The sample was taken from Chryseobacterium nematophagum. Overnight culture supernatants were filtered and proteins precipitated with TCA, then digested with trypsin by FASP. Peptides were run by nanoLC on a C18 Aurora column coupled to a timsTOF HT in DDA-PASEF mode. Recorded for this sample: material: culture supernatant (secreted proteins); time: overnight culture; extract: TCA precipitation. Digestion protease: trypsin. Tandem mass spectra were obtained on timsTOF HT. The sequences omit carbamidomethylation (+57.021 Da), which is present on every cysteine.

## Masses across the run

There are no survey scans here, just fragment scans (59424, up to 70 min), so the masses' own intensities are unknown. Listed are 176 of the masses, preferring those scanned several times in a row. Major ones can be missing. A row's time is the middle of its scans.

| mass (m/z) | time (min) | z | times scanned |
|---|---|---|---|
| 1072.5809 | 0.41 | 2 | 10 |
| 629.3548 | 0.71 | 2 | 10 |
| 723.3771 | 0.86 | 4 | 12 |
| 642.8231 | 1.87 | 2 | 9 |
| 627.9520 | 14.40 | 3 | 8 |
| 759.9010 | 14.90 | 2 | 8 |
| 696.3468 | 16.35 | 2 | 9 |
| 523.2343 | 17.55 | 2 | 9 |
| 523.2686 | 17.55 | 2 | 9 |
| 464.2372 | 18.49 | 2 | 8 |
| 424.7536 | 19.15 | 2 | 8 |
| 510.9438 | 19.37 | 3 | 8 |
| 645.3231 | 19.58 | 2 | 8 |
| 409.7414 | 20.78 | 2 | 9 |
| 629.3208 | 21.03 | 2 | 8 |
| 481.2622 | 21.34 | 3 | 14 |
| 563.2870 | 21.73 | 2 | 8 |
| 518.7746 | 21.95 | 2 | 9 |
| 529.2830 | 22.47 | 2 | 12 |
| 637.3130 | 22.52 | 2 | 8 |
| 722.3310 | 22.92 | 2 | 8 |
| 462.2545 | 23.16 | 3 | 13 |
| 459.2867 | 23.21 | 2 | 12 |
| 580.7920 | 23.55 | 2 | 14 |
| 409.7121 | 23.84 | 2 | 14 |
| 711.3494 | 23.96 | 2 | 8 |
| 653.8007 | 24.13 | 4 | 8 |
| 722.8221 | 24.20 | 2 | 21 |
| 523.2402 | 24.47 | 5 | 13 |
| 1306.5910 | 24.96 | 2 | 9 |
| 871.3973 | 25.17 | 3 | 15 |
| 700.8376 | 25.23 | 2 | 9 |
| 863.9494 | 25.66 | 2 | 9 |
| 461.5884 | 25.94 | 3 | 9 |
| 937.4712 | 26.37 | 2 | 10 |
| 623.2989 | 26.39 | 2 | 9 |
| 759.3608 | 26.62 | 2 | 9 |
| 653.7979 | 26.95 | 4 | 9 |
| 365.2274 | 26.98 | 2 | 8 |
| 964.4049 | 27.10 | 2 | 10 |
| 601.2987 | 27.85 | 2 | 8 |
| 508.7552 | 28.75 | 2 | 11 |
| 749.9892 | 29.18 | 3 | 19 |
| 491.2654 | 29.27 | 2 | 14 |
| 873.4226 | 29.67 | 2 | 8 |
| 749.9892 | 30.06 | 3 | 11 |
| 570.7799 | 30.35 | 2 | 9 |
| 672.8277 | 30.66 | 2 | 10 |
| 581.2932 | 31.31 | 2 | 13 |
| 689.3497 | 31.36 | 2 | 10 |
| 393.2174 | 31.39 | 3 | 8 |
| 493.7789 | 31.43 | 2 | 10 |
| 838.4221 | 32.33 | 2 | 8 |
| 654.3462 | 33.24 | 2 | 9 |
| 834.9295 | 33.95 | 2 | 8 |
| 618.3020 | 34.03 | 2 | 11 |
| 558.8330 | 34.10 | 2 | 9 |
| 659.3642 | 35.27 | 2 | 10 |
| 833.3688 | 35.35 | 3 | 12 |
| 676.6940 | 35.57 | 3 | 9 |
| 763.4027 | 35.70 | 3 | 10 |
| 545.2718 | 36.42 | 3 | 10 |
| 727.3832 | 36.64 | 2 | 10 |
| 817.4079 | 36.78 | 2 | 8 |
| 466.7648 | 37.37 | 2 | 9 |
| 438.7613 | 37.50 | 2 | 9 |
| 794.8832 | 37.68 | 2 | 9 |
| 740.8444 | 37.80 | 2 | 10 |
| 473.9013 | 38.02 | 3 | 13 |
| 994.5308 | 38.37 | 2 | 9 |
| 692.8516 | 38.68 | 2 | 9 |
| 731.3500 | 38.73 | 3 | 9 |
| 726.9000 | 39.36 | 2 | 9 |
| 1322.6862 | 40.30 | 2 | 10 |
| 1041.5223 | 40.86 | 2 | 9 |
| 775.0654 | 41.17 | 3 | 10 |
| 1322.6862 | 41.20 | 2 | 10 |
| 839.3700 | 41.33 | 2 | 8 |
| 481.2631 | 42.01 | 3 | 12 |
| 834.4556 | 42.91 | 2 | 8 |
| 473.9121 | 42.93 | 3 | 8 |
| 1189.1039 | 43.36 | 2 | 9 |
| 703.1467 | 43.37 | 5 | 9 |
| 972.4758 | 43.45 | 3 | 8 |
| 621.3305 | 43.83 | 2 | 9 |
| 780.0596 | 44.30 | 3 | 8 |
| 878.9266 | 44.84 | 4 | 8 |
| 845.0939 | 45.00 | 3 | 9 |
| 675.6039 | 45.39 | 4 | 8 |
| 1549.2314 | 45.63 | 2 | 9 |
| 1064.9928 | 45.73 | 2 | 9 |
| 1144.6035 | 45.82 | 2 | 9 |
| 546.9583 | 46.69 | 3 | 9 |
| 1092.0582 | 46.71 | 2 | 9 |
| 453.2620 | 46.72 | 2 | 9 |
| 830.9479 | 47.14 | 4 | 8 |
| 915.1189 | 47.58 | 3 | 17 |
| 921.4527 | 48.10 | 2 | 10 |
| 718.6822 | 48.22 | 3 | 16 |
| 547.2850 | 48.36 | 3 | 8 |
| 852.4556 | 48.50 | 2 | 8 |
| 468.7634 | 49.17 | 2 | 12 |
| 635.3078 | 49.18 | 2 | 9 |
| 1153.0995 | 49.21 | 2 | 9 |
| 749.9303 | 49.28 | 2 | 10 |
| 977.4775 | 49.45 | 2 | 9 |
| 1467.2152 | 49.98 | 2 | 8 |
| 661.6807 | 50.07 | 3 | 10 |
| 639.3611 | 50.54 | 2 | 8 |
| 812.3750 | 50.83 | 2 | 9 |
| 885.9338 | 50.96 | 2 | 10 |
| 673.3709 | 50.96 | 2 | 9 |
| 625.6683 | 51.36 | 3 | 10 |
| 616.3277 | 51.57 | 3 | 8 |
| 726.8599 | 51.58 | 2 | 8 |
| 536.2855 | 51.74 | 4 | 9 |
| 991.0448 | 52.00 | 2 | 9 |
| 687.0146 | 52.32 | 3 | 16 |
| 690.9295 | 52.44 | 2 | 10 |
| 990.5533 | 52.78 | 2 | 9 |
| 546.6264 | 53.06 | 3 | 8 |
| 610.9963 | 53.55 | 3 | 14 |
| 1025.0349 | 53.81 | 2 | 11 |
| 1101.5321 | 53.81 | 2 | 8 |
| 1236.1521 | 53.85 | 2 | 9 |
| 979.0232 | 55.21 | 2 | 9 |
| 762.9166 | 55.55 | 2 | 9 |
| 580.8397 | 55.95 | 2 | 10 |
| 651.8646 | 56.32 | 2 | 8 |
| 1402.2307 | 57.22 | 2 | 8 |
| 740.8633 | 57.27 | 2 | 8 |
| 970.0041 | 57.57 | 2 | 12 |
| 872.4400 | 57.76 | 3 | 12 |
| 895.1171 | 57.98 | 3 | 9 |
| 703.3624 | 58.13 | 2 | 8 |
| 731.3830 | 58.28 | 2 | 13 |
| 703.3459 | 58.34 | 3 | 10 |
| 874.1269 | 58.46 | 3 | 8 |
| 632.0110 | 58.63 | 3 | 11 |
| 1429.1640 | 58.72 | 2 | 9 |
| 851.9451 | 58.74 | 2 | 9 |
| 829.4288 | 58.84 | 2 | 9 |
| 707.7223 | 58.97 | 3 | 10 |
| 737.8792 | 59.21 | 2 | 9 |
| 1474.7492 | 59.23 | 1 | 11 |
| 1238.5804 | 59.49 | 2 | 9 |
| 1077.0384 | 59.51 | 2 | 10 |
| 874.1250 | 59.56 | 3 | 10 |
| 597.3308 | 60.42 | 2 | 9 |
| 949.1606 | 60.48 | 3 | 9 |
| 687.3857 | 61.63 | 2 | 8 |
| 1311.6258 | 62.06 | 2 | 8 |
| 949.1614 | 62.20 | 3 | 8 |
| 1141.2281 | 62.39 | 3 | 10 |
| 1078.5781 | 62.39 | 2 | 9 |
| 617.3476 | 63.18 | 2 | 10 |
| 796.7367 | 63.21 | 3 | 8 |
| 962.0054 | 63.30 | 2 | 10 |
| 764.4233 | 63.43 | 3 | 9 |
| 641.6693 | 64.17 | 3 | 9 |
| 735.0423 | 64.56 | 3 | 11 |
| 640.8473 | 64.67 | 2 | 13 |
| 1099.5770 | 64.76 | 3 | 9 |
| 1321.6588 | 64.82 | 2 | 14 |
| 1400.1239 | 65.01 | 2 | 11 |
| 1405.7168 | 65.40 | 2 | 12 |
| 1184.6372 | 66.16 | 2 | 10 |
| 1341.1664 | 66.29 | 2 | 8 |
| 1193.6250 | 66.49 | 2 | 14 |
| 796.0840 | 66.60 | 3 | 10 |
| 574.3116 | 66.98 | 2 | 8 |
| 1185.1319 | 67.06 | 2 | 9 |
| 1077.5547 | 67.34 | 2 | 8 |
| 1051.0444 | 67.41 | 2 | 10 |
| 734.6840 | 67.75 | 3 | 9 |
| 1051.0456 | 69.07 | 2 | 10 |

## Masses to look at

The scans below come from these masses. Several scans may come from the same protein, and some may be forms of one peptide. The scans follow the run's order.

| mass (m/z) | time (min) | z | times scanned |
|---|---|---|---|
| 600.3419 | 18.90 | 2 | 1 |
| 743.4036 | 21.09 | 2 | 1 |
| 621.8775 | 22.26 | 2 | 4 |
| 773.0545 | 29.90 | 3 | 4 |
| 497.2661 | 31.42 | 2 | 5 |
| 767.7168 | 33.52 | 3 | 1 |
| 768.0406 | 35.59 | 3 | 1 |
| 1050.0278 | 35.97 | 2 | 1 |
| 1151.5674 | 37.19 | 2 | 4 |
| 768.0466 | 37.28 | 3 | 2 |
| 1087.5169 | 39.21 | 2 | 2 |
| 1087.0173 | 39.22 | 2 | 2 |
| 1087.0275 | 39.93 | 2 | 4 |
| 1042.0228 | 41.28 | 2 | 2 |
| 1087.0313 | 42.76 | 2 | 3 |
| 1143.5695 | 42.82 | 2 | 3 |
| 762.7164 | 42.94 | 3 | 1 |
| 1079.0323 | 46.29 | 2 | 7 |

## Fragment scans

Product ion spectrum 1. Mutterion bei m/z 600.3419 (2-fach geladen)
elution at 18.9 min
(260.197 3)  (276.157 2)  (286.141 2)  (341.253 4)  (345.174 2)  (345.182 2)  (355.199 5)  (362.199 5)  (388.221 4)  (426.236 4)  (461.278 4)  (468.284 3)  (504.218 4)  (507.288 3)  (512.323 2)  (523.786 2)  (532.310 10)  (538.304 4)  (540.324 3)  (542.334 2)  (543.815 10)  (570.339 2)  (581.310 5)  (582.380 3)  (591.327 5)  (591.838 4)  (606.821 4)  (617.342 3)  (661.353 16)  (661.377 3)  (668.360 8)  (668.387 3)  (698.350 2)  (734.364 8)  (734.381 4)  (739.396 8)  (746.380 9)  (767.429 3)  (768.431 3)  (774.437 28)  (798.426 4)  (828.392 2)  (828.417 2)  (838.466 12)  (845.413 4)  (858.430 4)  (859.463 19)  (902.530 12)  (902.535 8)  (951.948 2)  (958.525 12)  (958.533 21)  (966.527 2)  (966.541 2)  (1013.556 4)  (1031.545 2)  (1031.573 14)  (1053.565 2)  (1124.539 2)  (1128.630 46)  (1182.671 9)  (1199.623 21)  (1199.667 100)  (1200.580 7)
Fragment annotation: y3-NH3 = 345.174; internal PEK = 355.199; y3 = 362.199; b4 = 426.236; y4 = 461.278; internal PEKI = 468.284; y9-H2O++ = 507.288; y5 = 532.310; precursor-H2O++ = 591.327; y6 = 661.353; b6 = 668.360; b7 = 739.396; y7 = 774.437; b8 = 838.466; y8 = 902.530; b9 = 966.527; y9-H2O = 1013.556; y9 = 1031.573; b10 = 1053.565; y10 = 1128.630; precursor = 1199.667
Call: APEKIEAVQSK
Certainty: 0.99
Alternatives: none

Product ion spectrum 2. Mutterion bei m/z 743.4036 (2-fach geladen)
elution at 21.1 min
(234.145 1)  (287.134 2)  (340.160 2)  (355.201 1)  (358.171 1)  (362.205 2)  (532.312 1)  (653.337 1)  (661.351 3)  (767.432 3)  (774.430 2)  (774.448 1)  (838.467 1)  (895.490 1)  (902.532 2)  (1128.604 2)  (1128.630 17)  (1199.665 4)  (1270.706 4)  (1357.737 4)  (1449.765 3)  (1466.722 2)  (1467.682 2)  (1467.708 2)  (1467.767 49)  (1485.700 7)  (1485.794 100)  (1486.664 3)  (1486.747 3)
Against scan 1, this peptide measures about 286.12 Da heavier. The peaks in common include scan 1's y3, y5, y6, y7, y8 and y10.
Fragment annotation: y2 = 234.145; b3 = 287.134; b4-H2O = 340.160; b4 = 358.171; y3 = 362.205; y5 = 532.312; y6 = 661.351; y7 = 774.430; y8 = 902.532; y10 = 1128.630; y11 = 1199.665; y12 = 1270.706; y13 = 1357.737; precursor = 1485.794
Call: QSAAPEKIEAVQSK
Certainty: 0.99
Alternatives: none

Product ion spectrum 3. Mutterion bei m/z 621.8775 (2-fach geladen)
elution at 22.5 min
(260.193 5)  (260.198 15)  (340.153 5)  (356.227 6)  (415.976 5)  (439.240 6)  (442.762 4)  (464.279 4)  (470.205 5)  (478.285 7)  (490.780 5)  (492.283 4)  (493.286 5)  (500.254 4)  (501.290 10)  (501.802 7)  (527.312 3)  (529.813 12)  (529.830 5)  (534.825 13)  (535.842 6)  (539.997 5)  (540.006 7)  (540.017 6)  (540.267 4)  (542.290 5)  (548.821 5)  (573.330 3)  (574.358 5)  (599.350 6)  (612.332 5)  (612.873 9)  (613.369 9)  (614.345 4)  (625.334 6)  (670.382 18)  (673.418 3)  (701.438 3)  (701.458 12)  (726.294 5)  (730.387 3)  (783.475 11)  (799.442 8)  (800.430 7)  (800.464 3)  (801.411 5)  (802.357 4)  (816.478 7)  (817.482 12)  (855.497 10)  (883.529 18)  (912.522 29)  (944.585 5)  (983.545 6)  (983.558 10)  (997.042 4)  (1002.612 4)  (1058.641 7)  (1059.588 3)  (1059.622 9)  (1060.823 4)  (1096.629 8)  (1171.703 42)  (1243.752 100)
Fragment annotation: y2 = 260.198; y8-NH3++ = 464.279; b10++ = 492.283; y10++ = 529.813; b6 = 542.290; b11++ = 548.821; precursor-H2O++ = 612.873; precursor-NH3++ = 613.369; b7 = 670.382; y6 = 701.458; b8 = 783.475; y7-NH3 = 799.442; y7 = 816.478; b9 = 912.522; y8 = 944.585; b10 = 983.558; y10 = 1058.641; b11 = 1096.629; y11 = 1171.703
Call: ALGGKDKLEAIK
Certainty: 0.99
Alternatives: none

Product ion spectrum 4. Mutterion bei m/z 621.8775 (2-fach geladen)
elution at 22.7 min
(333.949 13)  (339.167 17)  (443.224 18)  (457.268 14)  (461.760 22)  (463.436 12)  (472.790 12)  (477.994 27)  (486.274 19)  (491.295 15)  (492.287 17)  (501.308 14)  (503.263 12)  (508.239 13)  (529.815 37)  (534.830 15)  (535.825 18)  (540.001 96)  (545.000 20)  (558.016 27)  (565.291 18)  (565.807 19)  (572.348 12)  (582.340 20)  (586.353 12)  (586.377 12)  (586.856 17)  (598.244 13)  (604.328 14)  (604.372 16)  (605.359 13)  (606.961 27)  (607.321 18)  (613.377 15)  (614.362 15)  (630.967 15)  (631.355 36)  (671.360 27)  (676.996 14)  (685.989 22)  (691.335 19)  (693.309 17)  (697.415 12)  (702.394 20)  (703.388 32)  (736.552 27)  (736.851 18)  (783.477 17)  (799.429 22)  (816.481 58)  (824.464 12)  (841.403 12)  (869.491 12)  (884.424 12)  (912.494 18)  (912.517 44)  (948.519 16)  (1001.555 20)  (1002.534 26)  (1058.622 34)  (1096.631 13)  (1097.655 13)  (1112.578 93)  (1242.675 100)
Same precursor as scan 3 and at about the same time. Shared peaks include that scan's b8, b9, b10++, b11, y7, y10 and y10++.
Fragment annotation: y8++ = 472.790; b10++ = 492.287; y9++ = 501.308; y10++ = 529.815; y11++ = 586.353; b8 = 783.477; y7 = 816.481; b9 = 912.517; y10 = 1058.622; b11 = 1096.631
Call: ALGGKDKLEAIK
Certainty: 0.99
Alternatives: none

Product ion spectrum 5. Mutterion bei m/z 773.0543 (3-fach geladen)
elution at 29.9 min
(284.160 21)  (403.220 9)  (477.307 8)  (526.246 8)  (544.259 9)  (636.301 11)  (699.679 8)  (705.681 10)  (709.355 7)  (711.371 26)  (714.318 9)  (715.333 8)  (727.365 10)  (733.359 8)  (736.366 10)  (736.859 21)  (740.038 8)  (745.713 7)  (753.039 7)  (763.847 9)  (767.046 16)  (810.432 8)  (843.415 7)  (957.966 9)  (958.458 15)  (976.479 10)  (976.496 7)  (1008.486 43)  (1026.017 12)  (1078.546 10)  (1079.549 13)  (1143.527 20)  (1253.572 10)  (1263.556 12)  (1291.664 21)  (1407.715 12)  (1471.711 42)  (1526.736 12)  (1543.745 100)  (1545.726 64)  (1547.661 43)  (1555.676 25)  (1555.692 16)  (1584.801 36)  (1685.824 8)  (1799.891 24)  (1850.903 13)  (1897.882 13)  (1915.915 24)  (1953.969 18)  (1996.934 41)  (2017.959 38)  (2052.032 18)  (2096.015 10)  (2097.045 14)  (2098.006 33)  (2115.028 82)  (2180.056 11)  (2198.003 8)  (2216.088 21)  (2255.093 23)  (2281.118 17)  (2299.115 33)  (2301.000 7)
Fragment annotation: b3-H2O = 284.160; b4 = 403.220; y4 = 477.307; y11++ = 636.301; y19+++ = 705.681; y6 = 711.371; b7-H2O = 715.333; y13-H2O++ = 727.365; y13++ = 736.366; precursor-H2O+++ = 767.046; y7 = 810.432; y15++ = 843.415; y17++ = 957.966; y18++ = 1008.486; y10 = 1143.527; y11-H2O = 1253.572; y13-CH4SO = 1407.715; y13 = 1471.711; y14 = 1584.801; y15 = 1685.824; y16 = 1799.891; y17-NH3 = 1897.882; y19-H2O = 2097.045; y19-NH3 = 2098.006; y19 = 2115.028; y20 = 2216.088
Call: TTVTDNTLSLQGM[+15.9949]EVSM[+15.9949]TTKK
Certainty: 0.99
Alternatives: none

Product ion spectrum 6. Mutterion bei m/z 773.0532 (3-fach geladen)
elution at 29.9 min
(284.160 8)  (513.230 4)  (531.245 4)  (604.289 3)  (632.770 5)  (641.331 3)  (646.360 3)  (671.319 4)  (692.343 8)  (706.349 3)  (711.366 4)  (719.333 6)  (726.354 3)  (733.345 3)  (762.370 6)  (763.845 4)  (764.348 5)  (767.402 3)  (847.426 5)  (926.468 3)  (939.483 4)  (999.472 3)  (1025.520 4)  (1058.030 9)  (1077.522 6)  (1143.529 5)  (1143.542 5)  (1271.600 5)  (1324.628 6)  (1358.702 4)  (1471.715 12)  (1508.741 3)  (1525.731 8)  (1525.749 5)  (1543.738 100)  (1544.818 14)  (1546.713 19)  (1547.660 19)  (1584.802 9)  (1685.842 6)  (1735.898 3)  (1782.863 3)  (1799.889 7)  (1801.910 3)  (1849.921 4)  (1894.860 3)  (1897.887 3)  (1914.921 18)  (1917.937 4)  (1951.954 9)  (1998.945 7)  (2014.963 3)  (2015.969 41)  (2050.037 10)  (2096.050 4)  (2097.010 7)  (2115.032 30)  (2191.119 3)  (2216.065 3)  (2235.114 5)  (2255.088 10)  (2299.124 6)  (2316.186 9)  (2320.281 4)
The same precursor as scan 5 and at about the same time. The peaks in common include that scan's y6, y10, y13, y14, y15, y16, y19 and y20.
Fragment annotation: b3-H2O = 284.160; y6 = 711.366; y8 = 939.483; y18-H2O++ = 999.472; y19++ = 1058.030; y10 = 1143.542; y11 = 1271.600; y13 = 1471.715; y14 = 1584.802; y15 = 1685.842; y16-CH4SO = 1735.898; y16-NH3 = 1782.863; y16 = 1799.889; y17-NH3 = 1897.887; y17 = 1914.921; y18-NH3 = 1998.945; y18 = 2015.969; y19-H2O = 2097.010; y19 = 2115.032; y20 = 2216.065
Call: TTVTDNTLSLQGM[+15.9949]EVSM[+15.9949]TTKK
Certainty: 0.99
Alternatives: none

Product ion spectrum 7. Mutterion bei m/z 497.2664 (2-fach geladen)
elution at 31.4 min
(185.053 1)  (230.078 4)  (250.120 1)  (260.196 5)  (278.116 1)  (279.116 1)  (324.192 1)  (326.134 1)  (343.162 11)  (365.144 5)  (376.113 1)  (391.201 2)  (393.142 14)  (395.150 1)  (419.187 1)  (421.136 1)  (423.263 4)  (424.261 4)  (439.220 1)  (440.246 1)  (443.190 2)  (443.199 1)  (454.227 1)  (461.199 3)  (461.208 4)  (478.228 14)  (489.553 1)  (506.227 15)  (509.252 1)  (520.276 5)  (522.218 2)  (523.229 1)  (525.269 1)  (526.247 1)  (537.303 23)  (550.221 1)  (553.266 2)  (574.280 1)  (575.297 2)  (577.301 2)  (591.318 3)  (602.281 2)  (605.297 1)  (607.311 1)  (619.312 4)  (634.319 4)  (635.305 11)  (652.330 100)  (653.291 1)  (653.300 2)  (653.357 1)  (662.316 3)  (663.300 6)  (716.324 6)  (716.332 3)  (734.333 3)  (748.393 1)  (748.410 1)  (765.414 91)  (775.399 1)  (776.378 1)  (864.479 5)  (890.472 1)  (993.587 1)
Fragment annotation: internal DN = 230.078; internal NY-CO = 250.120; y2 = 260.196; internal NY = 278.116; b3-H2O = 324.192; internal IDN = 343.162; internal NYL = 391.201; internal DNY = 393.142; y3 = 423.263; b4-H2O = 439.220; internal IDNY = 506.227; y4-NH3 = 520.276; y4 = 537.303; b5-H2O = 553.266; y5-H2O = 634.319; y5-NH3 = 635.305; y5 = 652.330; b6-H2O = 716.324; b6 = 734.333; y6-NH3 = 748.393; y6 = 765.414; y7 = 864.479
Call: EVIDNYLK
Certainty: 0.50
Alternatives: EVIDNYIK [0.50]
The sequence fits with Ile and with Leu.

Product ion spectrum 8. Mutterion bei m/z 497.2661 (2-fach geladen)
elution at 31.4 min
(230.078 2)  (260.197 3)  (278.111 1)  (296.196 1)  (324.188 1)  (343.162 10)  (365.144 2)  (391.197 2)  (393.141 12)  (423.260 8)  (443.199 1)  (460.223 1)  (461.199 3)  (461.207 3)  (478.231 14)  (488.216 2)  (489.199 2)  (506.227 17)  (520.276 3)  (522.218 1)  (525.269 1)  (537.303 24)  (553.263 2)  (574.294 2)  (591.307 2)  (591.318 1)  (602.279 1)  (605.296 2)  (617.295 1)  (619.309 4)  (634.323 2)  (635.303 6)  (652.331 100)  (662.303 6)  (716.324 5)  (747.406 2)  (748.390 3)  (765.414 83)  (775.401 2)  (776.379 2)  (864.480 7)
Fragment annotation: internal DN = 230.078; y2 = 260.197; b3-H2O = 324.188; internal IDN = 343.162; internal NYL = 391.197; internal DNY = 393.141; y3 = 423.260; internal IDNY = 506.227; y4-NH3 = 520.276; y4 = 537.303; b5-H2O = 553.263; y5-H2O = 634.323; y5-NH3 = 635.303; y5 = 652.331; b6-H2O = 716.324; y6-H2O = 747.406; y6-NH3 = 748.390; y6 = 765.414; y7 = 864.480
Call: EVIDNYLK
Certainty: 0.50
Alternatives: EVIDNYIK [0.50]
The sequence fits with Ile and with Leu.

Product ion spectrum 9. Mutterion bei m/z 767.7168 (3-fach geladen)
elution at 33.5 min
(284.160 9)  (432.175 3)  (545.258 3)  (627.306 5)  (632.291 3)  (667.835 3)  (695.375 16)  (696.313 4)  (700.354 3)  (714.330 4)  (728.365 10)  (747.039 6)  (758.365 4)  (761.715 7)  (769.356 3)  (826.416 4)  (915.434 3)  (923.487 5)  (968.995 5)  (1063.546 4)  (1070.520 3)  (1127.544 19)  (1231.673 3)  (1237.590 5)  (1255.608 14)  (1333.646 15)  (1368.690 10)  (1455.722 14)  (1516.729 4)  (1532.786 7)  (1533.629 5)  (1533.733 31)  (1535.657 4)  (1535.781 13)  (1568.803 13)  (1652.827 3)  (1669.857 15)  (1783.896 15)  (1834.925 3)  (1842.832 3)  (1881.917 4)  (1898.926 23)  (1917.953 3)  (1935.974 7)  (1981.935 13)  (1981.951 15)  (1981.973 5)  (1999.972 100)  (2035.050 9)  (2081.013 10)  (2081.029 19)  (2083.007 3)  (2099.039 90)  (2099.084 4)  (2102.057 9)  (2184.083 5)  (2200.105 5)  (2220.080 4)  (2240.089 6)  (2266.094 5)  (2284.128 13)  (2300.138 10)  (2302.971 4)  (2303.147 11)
Against scan 6, the neutral mass is about 16.01 Da lighter. Moved by the same mass: that scan's y8 to 923.487, y10 to 1127.544, y11 to 1255.608, y13 to 1455.722, y14 to 1568.803.
Fragment annotation: b3-H2O = 284.160; internal TDNT = 432.175; b6 = 632.291; y6 = 695.375; y19+++ = 700.354; y13++ = 728.365; precursor-H2O+++ = 761.715; y8 = 923.487; y10-CH4SO = 1063.546; y9 = 1070.520; y10 = 1127.544; y11-H2O = 1237.590; y11 = 1255.608; y12 = 1368.690; y13 = 1455.722; y14 = 1568.803; y15-NH3 = 1652.827; y15 = 1669.857; y16 = 1783.896; y17-CH4SO = 1834.925; y17 = 1898.926; y18-CH4SO = 1935.974; y18-H2O = 1981.951; y18 = 1999.972; y19-CH4SO = 2035.050; y19-H2O = 2081.029; y19 = 2099.039; y20 = 2200.105
Call: TTVTDNTLSLQGM[+15.9949]EVSMTTKK
Certainty: 0.99
Alternatives: none

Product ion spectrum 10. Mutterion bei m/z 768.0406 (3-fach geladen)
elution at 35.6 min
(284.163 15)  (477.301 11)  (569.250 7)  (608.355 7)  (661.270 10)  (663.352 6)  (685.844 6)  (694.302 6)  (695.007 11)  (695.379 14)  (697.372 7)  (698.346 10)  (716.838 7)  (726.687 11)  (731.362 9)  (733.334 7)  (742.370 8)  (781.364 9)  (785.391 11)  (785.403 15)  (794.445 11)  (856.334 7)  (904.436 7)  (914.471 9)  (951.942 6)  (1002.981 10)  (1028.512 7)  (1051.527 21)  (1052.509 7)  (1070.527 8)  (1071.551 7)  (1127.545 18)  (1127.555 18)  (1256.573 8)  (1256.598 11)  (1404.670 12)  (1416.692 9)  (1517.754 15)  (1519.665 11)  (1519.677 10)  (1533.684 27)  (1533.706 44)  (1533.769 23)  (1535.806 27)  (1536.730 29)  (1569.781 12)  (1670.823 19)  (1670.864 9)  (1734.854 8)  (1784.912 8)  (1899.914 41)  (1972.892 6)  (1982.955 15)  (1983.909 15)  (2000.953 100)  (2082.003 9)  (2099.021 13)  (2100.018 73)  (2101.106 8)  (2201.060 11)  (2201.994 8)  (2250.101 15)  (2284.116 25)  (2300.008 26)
Against scan 9, this peptide measures about 0.97 Da heavier. Recurring here: scan 9's y6, y9 and y10. Moved by the same mass: that scan's y11 to 1256.598, y14 to 1569.781, y15 to 1670.823, y17 to 1899.914, y18 to 2000.953.
Fragment annotation: b3-H2O = 284.163; y4 = 477.301; y5 = 608.355; y6 = 695.379; b7 = 733.334; y14++ = 785.403; y7 = 794.445; b10-H2O = 1028.512; y9-H2O = 1052.509; y9 = 1070.527; y10 = 1127.545; y11 = 1256.598; y14 = 1569.781; y15 = 1670.823; y16 = 1784.912; y17 = 1899.914; y18-H2O = 1982.955; y18-NH3 = 1983.909; y18 = 2000.953; y19-H2O = 2082.003; y19 = 2100.018; y20 = 2201.060
Call: TTVTDNTLSLQ[+0.9840]GM[+15.9949]EVSMTTKK
Certainty: 0.98
Alternatives: none

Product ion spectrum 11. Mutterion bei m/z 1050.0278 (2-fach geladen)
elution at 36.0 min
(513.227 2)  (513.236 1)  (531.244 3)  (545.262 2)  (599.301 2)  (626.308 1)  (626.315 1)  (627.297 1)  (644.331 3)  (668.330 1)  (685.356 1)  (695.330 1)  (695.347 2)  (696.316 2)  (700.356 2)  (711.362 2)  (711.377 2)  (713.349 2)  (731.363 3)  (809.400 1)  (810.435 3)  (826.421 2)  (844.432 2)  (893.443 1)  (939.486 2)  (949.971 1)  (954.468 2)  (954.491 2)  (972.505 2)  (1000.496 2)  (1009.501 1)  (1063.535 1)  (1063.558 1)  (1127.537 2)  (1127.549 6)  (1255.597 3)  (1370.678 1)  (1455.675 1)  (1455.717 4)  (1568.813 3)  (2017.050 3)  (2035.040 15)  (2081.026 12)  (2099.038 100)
Compared with scan 9, this peptide measures about 202.09 Da lighter. The peaks in common include scan 9's y10, y11, y13 and y14.
Fragment annotation: b5-H2O = 513.227; b5 = 531.244; b6-H2O = 626.315; b6-NH3 = 627.297; b6 = 644.331; y6 = 711.377; b7-H2O = 713.349; b7 = 731.363; y7 = 810.435; b8-H2O = 826.421; b8 = 844.432; y8 = 939.486; y17++ = 949.971; b9-H2O = 954.491; b9 = 972.505; y18++ = 1000.496; y10 = 1127.549; y11 = 1255.597; b13-H2O = 1370.678; y13 = 1455.717; y14 = 1568.813; precursor = 2099.038
Call: VTDNTLSLQGMEVSM[+15.9949]TTKK
Certainty: 0.99
Alternatives: none

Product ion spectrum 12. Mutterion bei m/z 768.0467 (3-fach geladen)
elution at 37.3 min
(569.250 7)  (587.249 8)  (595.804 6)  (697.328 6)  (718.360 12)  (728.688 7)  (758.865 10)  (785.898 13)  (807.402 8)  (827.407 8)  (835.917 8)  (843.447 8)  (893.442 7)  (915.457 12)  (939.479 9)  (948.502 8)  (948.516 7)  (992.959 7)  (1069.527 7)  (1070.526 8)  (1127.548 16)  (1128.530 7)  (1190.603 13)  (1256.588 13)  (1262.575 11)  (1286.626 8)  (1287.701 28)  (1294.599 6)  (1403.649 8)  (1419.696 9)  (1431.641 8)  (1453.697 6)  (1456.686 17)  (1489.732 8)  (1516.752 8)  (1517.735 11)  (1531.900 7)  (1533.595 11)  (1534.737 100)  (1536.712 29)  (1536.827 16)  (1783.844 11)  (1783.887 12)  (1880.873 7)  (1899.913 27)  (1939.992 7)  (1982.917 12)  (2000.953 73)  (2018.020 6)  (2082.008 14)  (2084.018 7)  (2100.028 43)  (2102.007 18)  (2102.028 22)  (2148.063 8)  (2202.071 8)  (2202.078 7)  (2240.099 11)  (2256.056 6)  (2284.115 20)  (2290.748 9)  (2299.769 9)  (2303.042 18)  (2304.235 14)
Same precursor as scan 10, but 2 min later. A modification may sit on another residue here, which would move the fragments between the two sites. Recurring here: that scan's y9, y10, y11, y17, y18 and y19.
Fragment annotation: y15-NH3++ = 827.407; y15++ = 835.917; b9-H2O = 915.457; y8 = 939.479; y9 = 1070.526; y10 = 1127.548; y11 = 1256.588; y13 = 1456.686; y17 = 1899.913; y18-H2O = 1982.917; y18 = 2000.953; y19-H2O = 2082.008; y19 = 2100.028
Call: TTVTDNTLSLQ[+0.9840]GMEVSM[+15.9949]TTKK
Certainty: 0.85
Alternatives: none of these [0.15]

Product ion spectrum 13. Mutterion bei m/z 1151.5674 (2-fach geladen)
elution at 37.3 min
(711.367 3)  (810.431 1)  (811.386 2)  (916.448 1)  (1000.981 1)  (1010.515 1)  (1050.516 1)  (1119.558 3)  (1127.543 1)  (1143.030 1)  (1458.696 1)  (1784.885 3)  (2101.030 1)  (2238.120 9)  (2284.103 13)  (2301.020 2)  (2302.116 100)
Fragment annotation: y6 = 711.367; y7 = 810.431; y18++ = 1000.981; y19++ = 1050.516; precursor-CH4SO++ = 1119.558; y10 = 1127.543; precursor-NH3++ = 1143.030; y16 = 1784.885; precursor = 2302.116
Call: TTVTDNTLSLQ[+0.9840]GMEVSM[+15.9949]TTKK
Certainty: 0.50
Alternatives: TTVTDN[+0.9840]TLSLQGMEVSM[+15.9949]TTKK [0.35]; none of these [0.15]
The doubt is over which residue is modified.

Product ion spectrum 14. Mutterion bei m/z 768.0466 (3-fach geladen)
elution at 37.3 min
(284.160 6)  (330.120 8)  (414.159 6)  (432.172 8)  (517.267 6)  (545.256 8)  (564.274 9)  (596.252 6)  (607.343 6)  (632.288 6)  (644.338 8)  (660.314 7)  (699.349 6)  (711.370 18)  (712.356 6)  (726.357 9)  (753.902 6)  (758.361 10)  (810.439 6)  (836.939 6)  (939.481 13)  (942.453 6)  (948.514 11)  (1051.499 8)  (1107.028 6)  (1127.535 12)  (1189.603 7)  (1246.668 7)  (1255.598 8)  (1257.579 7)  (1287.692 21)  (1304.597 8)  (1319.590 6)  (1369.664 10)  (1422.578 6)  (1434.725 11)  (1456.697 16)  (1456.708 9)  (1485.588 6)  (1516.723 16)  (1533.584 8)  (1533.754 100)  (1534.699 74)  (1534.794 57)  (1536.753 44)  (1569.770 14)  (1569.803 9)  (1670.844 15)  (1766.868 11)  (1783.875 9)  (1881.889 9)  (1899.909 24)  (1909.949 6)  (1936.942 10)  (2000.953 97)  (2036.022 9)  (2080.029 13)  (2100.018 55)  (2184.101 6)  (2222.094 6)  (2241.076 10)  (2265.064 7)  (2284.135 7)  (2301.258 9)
The same precursor as scan 12 and at about the same time. Shared peaks include scan 12's y8, y10, y13, y17, y18 and y19.
Fragment annotation: b3-H2O = 284.160; internal TDNT = 432.172; y10++ = 564.274; b6 = 632.288; y6 = 711.370; y7 = 810.439; y8 = 939.481; y10 = 1127.535; y12 = 1369.664; y13 = 1456.697; y14 = 1569.770; y15 = 1670.844; y16-H2O = 1766.868; y17-H2O = 1881.889; y17 = 1899.909; y18-CH4SO = 1936.942; y18 = 2000.953; y19-CH4SO = 2036.022; y19 = 2100.018
Call: TTVTDNTLSLQ[+0.9840]GMEVSM[+15.9949]TTKK
Certainty: 0.85
Alternatives: none of these [0.15]

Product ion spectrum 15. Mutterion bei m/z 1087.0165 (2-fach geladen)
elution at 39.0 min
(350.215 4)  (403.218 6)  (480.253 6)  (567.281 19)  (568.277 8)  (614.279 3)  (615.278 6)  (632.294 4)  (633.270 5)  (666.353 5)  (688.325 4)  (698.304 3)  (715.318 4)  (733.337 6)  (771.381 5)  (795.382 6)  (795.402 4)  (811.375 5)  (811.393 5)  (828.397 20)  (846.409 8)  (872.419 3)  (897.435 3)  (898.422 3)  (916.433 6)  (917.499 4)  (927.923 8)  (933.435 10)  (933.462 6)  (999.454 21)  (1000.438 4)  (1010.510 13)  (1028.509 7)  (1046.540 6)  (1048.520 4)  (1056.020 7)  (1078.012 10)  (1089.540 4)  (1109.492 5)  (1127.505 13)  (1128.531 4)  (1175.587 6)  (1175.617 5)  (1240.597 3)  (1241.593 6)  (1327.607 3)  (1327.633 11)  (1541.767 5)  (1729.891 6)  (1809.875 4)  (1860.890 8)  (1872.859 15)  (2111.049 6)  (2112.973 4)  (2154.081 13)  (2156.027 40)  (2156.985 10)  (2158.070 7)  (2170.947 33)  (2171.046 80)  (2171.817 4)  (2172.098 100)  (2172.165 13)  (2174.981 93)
Compared with scan 9, this peptide measures about 128.11 Da lighter. The peaks in common include scan 9's b6. Shifted by that mass: that scan's y8 to 795.382 (y7 here), y10 to 999.454 (y9 here), y11 to 1127.505 (y10 here), y12 to 1240.597 (y11 here), y13 to 1327.633 (y12 here).
Fragment annotation: b4 = 403.218; y4 = 480.253; y5 = 567.281; b6-H2O = 614.279; b6 = 632.294; y6 = 666.353; b7-H2O = 715.318; b7 = 733.337; y14++ = 771.381; y7 = 795.382; y15++ = 828.397; b8 = 846.409; b9-NH3 = 916.433; y17-NH3++ = 927.923; b9 = 933.462; y9 = 999.454; b10-H2O = 1028.509; b10 = 1046.540; precursor-H2O++ = 1078.012; y10-H2O = 1109.492; y10 = 1127.505; y11 = 1240.597; y12 = 1327.633; y14 = 1541.767
Call: TTVTDNTLSLQGM[+15.9949]EVSMTTK
Certainty: 0.99
Alternatives: none

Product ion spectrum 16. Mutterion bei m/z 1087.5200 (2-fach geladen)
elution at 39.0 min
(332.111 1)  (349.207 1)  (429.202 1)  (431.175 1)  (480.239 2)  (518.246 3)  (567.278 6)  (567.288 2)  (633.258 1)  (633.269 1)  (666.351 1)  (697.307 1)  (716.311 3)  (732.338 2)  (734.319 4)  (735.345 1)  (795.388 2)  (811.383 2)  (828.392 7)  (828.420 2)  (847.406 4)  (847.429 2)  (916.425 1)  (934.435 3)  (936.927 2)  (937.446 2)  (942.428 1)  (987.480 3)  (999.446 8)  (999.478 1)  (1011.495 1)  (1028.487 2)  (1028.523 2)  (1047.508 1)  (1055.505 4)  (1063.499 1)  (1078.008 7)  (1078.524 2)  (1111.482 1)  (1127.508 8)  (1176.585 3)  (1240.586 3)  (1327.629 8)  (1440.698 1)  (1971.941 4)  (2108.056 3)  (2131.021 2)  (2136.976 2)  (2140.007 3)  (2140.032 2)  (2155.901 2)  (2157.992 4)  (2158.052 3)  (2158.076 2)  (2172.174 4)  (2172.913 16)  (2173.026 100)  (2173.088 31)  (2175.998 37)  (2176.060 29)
Relative to scan 15, this peptide measures about 1.01 Da heavier. Recurring here: that scan's y5, y6, y7, y9, y10, y11 and y12. Shifted by that mass: scan 15's b8 to 847.406.
Fragment annotation: y3 = 349.207; b5 = 518.246; y5 = 567.278; b6 = 633.269; y6 = 666.351; b7-H2O = 716.311; b7 = 734.319; y7 = 795.388; b8 = 847.406; b9-H2O = 916.425; b9 = 934.435; y17++ = 936.927; y8 = 942.428; y9 = 999.446; y19-NH3++ = 1028.487; b10 = 1047.508; precursor-H2O++ = 1078.524; y10 = 1127.508; y11-CH4SO = 1176.585; y11 = 1240.586; y12 = 1327.629; y13 = 1440.698; y18 = 1971.941
Call: TTVTDN[+0.9840]TLSLQGM[+15.9949]EVSMTTK
Certainty: 0.98
Alternatives: none

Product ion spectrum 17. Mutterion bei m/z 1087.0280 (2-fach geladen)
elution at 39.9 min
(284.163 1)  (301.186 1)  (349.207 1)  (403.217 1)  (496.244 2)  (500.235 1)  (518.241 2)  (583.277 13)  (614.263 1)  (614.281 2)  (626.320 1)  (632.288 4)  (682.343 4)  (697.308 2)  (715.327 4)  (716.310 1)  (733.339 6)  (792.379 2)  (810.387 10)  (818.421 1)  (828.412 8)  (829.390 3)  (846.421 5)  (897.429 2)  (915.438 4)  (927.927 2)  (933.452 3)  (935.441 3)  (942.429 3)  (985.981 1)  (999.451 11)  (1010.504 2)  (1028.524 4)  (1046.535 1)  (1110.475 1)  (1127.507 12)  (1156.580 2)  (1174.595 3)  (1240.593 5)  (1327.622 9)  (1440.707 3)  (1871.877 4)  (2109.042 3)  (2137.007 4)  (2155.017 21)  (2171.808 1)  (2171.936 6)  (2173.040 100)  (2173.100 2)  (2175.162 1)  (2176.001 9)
The same precursor as scan 15. A modification may sit on another residue here, which would move the fragments between the two sites. Recurring here: that scan's b8, b9, b10, y9, y10, y11, y12 and y15++.
Fragment annotation: b3-H2O = 284.163; y3 = 349.207; b4 = 403.217; y4 = 496.244; b5-H2O = 500.235; b5 = 518.241; y5 = 583.277; b6-H2O = 614.281; b6 = 632.288; y6 = 682.343; b7-H2O = 715.327; b7-NH3 = 716.310; b7 = 733.339; a8 = 818.421; y15++ = 828.412; b8-NH3 = 829.390; b8 = 846.421; b9-H2O = 915.438; y17-NH3++ = 927.927; b9 = 933.452; y8 = 942.429; y18++ = 985.981; y9 = 999.451; b10-H2O = 1028.524; b10 = 1046.535; y10-NH3 = 1110.475; y10 = 1127.507; b11-H2O = 1156.580; b11 = 1174.595; y11 = 1240.593; y12 = 1327.622; y13 = 1440.707; y17 = 1871.877; precursor = 2173.040
Call: TTVTDNTLSLQGMEVSM[+15.9949]TTK
Certainty: 0.99
Alternatives: none

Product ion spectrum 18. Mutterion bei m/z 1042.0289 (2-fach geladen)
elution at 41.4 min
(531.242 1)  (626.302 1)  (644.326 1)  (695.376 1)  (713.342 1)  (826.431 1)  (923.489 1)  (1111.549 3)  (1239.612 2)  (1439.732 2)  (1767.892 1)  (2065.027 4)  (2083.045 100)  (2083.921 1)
Against scan 11, the neutral mass is about 16.00 Da lighter. Recurring here: scan 11's b5 and b6. Shifted by that mass: scan 11's y6 to 695.376, y8 to 923.489, y10 to 1111.549, y11 to 1239.612, y13 to 1439.732.
Fragment annotation: b5 = 531.242; b6 = 644.326; y6 = 695.376; b7-H2O = 713.342; b8-H2O = 826.431; y8 = 923.489; y10 = 1111.549; y11 = 1239.612; y13 = 1439.732; y16 = 1767.892; precursor = 2083.045
Call: VTDNTLSLQGMEVSMTTKK
Certainty: 0.90
Alternatives: none

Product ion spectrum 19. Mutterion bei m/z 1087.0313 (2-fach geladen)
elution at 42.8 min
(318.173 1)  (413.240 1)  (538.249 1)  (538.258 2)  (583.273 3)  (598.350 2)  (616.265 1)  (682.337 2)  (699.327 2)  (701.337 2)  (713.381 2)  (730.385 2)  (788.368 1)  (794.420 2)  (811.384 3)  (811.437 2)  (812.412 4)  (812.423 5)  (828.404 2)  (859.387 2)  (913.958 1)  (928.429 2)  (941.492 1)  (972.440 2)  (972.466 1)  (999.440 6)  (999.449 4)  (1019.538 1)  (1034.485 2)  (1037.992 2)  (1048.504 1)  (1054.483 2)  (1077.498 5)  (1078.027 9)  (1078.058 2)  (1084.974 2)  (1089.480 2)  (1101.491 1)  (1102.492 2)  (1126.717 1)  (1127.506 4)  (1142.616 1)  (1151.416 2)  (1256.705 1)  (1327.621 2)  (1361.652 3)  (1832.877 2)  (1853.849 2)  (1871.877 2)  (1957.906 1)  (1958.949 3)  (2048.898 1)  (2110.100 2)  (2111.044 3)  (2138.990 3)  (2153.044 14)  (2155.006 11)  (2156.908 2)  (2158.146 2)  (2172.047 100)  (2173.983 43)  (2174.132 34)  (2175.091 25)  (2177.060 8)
Same precursor as scan 17, but 3 min later. Shared peaks include scan 17's y5, y6, y9, y10, y12, y15++ and y17.
Fragment annotation: y5 = 583.273; y6 = 682.337; y7 = 811.384; y15++ = 828.404; y9 = 999.449; precursor-H2O++ = 1078.027; y10 = 1127.506; y12 = 1327.621; y17-H2O = 1853.849; y17 = 1871.877
Call: TTVTDNTLSLQGMEVSM[+15.9949]TTK
Certainty: 0.90
Alternatives: none

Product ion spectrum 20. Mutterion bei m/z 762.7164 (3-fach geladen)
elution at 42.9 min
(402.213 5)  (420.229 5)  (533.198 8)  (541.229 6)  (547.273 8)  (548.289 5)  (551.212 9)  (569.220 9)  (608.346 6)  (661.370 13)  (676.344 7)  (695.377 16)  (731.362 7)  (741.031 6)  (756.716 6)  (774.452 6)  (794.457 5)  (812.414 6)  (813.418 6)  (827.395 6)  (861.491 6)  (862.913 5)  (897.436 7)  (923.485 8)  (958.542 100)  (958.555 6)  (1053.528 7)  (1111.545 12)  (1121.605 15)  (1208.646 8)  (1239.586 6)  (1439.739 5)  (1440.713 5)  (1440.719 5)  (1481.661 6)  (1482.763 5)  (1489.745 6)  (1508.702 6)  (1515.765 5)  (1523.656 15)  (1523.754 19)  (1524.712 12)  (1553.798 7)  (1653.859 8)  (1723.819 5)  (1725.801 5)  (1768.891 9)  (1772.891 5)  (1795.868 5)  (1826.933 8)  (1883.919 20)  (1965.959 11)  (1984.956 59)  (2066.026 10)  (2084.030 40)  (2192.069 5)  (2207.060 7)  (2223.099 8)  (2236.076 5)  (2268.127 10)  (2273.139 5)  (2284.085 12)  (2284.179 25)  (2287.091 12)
Against scan 10, this peptide measures about 15.97 Da lighter. The peaks in common include scan 10's y5 and y6. Shifted by that mass: that scan's y14 to 1553.798, y17 to 1883.919, y18 to 1984.956, y19 to 2084.030.
Fragment annotation: y10-H2O++ = 547.273; y5 = 608.346; y6 = 695.377; precursor-H2O+++ = 756.716; y8 = 923.485; y10 = 1111.545; y13 = 1440.713; y14 = 1553.798; y16 = 1768.891; y17 = 1883.919; y18 = 1984.956; y19-H2O = 2066.026; y19 = 2084.030
Call: TTVTDNTLSLQ[+0.9840]GMEVSMTTKK
Certainty: 0.75
Alternatives: TTVTDN[+0.9840]TLSLQGMEVSMTTKK [0.15]
The doubt is over which residue is modified.

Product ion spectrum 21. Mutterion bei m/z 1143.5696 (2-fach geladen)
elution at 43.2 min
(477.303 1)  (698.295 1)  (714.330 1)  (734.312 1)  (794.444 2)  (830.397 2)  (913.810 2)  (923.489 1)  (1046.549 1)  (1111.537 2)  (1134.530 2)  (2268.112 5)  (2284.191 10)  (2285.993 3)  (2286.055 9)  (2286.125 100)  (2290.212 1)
Fragment annotation: y4 = 477.303; y7 = 794.444; y8 = 923.489; b10 = 1046.549; y10 = 1111.537
Call: TTVTDNTLSLQGMEVSMTTKK as its M+1 isotope
Certainty: 0.45
Alternatives: TTVTDN[+0.9840]TLSLQGMEVSMTTKK [0.20]; TTVTDNTLSLQ[+0.9840]GMEVSMTTKK [0.20]; none of these [0.15]

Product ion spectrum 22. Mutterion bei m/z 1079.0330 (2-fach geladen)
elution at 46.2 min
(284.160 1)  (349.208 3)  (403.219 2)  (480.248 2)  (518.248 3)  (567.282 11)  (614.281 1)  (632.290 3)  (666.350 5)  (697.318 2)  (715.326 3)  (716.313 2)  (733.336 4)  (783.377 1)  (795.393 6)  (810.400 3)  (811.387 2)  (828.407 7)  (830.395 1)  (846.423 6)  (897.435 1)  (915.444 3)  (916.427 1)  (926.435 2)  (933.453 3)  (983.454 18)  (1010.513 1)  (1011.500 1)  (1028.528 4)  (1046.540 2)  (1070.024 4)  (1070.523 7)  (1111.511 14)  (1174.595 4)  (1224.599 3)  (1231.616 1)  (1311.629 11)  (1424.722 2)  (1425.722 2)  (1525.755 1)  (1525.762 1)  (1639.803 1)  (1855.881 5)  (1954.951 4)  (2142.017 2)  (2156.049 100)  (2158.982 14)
Compared with scan 15, the neutral mass is about 15.97 Da lighter. Shared peaks include that scan's b7, b8, b9, b10, y4, y5, y6 and y7.
Fragment annotation: b3-H2O = 284.160; y3 = 349.208; b4 = 403.219; y4 = 480.248; b5 = 518.248; y5 = 567.282; b6-H2O = 614.281; b6 = 632.290; y6 = 666.350; b7-H2O = 715.326; b7-NH3 = 716.313; b7 = 733.336; y7 = 795.393; b8-H2O = 828.407; b8 = 846.423; b9-H2O = 915.444; b9-NH3 = 916.427; y8 = 926.435; b9 = 933.453; y9 = 983.454; b10-H2O = 1028.528; b10 = 1046.540; precursor-H2O++ = 1070.024; precursor-H2O++ 13C = 1070.523; y10 = 1111.511; b11 = 1174.595; y11 = 1224.599; b12 = 1231.616; y12 = 1311.629; y13 = 1424.722; y13 13C = 1425.722; y14 = 1525.762; y15 = 1639.803; y17 = 1855.881; y18 = 1954.951
Call: TTVTDNTLSLQGMEVSMTTK
Certainty: 0.99
Alternatives: none

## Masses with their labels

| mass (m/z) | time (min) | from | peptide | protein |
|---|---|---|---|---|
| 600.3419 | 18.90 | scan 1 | APEKIEAVQSK | Outer membrane lipoprotein carrier protein LolA (A0A3M7LCP9) |
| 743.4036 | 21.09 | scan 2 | QSAAPEKIEAVQSK | Outer membrane lipoprotein carrier protein LolA (A0A3M7LCP9) |
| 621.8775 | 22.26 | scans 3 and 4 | ALGGKDKLEAIK | Outer membrane lipoprotein carrier protein LolA (A0A3M7LCP9) |
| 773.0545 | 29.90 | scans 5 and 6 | TTVTDNTLSLQGM[+15.9949]EVSM[+15.9949]TTKK | Outer membrane lipoprotein carrier protein LolA (A0A3M7LCP9) |
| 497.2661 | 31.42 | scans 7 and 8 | EVIDNYLK (I or L uncertain) | Outer membrane lipoprotein carrier protein LolA (A0A3M7LCP9) |
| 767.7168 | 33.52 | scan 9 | TTVTDNTLSLQGM[+15.9949]EVSMTTKK | Outer membrane lipoprotein carrier protein LolA (A0A3M7LCP9) |
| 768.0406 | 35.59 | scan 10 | TTVTDNTLSLQ[+0.9840]GM[+15.9949]EVSMTTKK | Outer membrane lipoprotein carrier protein LolA (A0A3M7LCP9) |
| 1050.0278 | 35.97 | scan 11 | VTDNTLSLQGMEVSM[+15.9949]TTKK | Outer membrane lipoprotein carrier protein LolA (A0A3M7LCP9) |
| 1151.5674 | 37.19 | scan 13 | TTVTDNTLSLQ[+0.9840]GMEVSM[+15.9949]TTKK (site uncertain) | Outer membrane lipoprotein carrier protein LolA (A0A3M7LCP9) |
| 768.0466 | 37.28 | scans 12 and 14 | TTVTDNTLSLQ[+0.9840]GMEVSM[+15.9949]TTKK | Outer membrane lipoprotein carrier protein LolA (A0A3M7LCP9) |
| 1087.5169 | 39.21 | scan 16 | TTVTDN[+0.9840]TLSLQGM[+15.9949]EVSMTTK | Outer membrane lipoprotein carrier protein LolA (A0A3M7LCP9) |
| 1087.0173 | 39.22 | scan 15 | TTVTDNTLSLQGM[+15.9949]EVSMTTK | Outer membrane lipoprotein carrier protein LolA (A0A3M7LCP9) |
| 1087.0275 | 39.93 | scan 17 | TTVTDNTLSLQGMEVSM[+15.9949]TTK | Outer membrane lipoprotein carrier protein LolA (A0A3M7LCP9) |
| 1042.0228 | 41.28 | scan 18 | VTDNTLSLQGMEVSMTTKK | Outer membrane lipoprotein carrier protein LolA (A0A3M7LCP9) |
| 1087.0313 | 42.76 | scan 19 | TTVTDNTLSLQGMEVSM[+15.9949]TTK | Outer membrane lipoprotein carrier protein LolA (A0A3M7LCP9) |
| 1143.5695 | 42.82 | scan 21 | TTVTDNTLSLQGMEVSMTTKK as its M+1 isotope (modification uncertain) | Outer membrane lipoprotein carrier protein LolA (A0A3M7LCP9) |
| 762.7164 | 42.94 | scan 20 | TTVTDNTLSLQ[+0.9840]GMEVSMTTKK (site uncertain) | Outer membrane lipoprotein carrier protein LolA (A0A3M7LCP9) |
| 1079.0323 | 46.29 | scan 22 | TTVTDNTLSLQGMEVSMTTK | Outer membrane lipoprotein carrier protein LolA (A0A3M7LCP9) |

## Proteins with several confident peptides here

- Scans 1, 2, 3, 4, 5, 6, 7, 8, 9, 10, 11, 12, 13, 14, 15, 16, 17, 18, 19, 20, 21 and 22: 7 peptides of Outer membrane lipoprotein carrier protein LolA (D1632_06185, A0A3M7LCP9). These scans cover residues 22-35 and 40-80 of its 227 residues.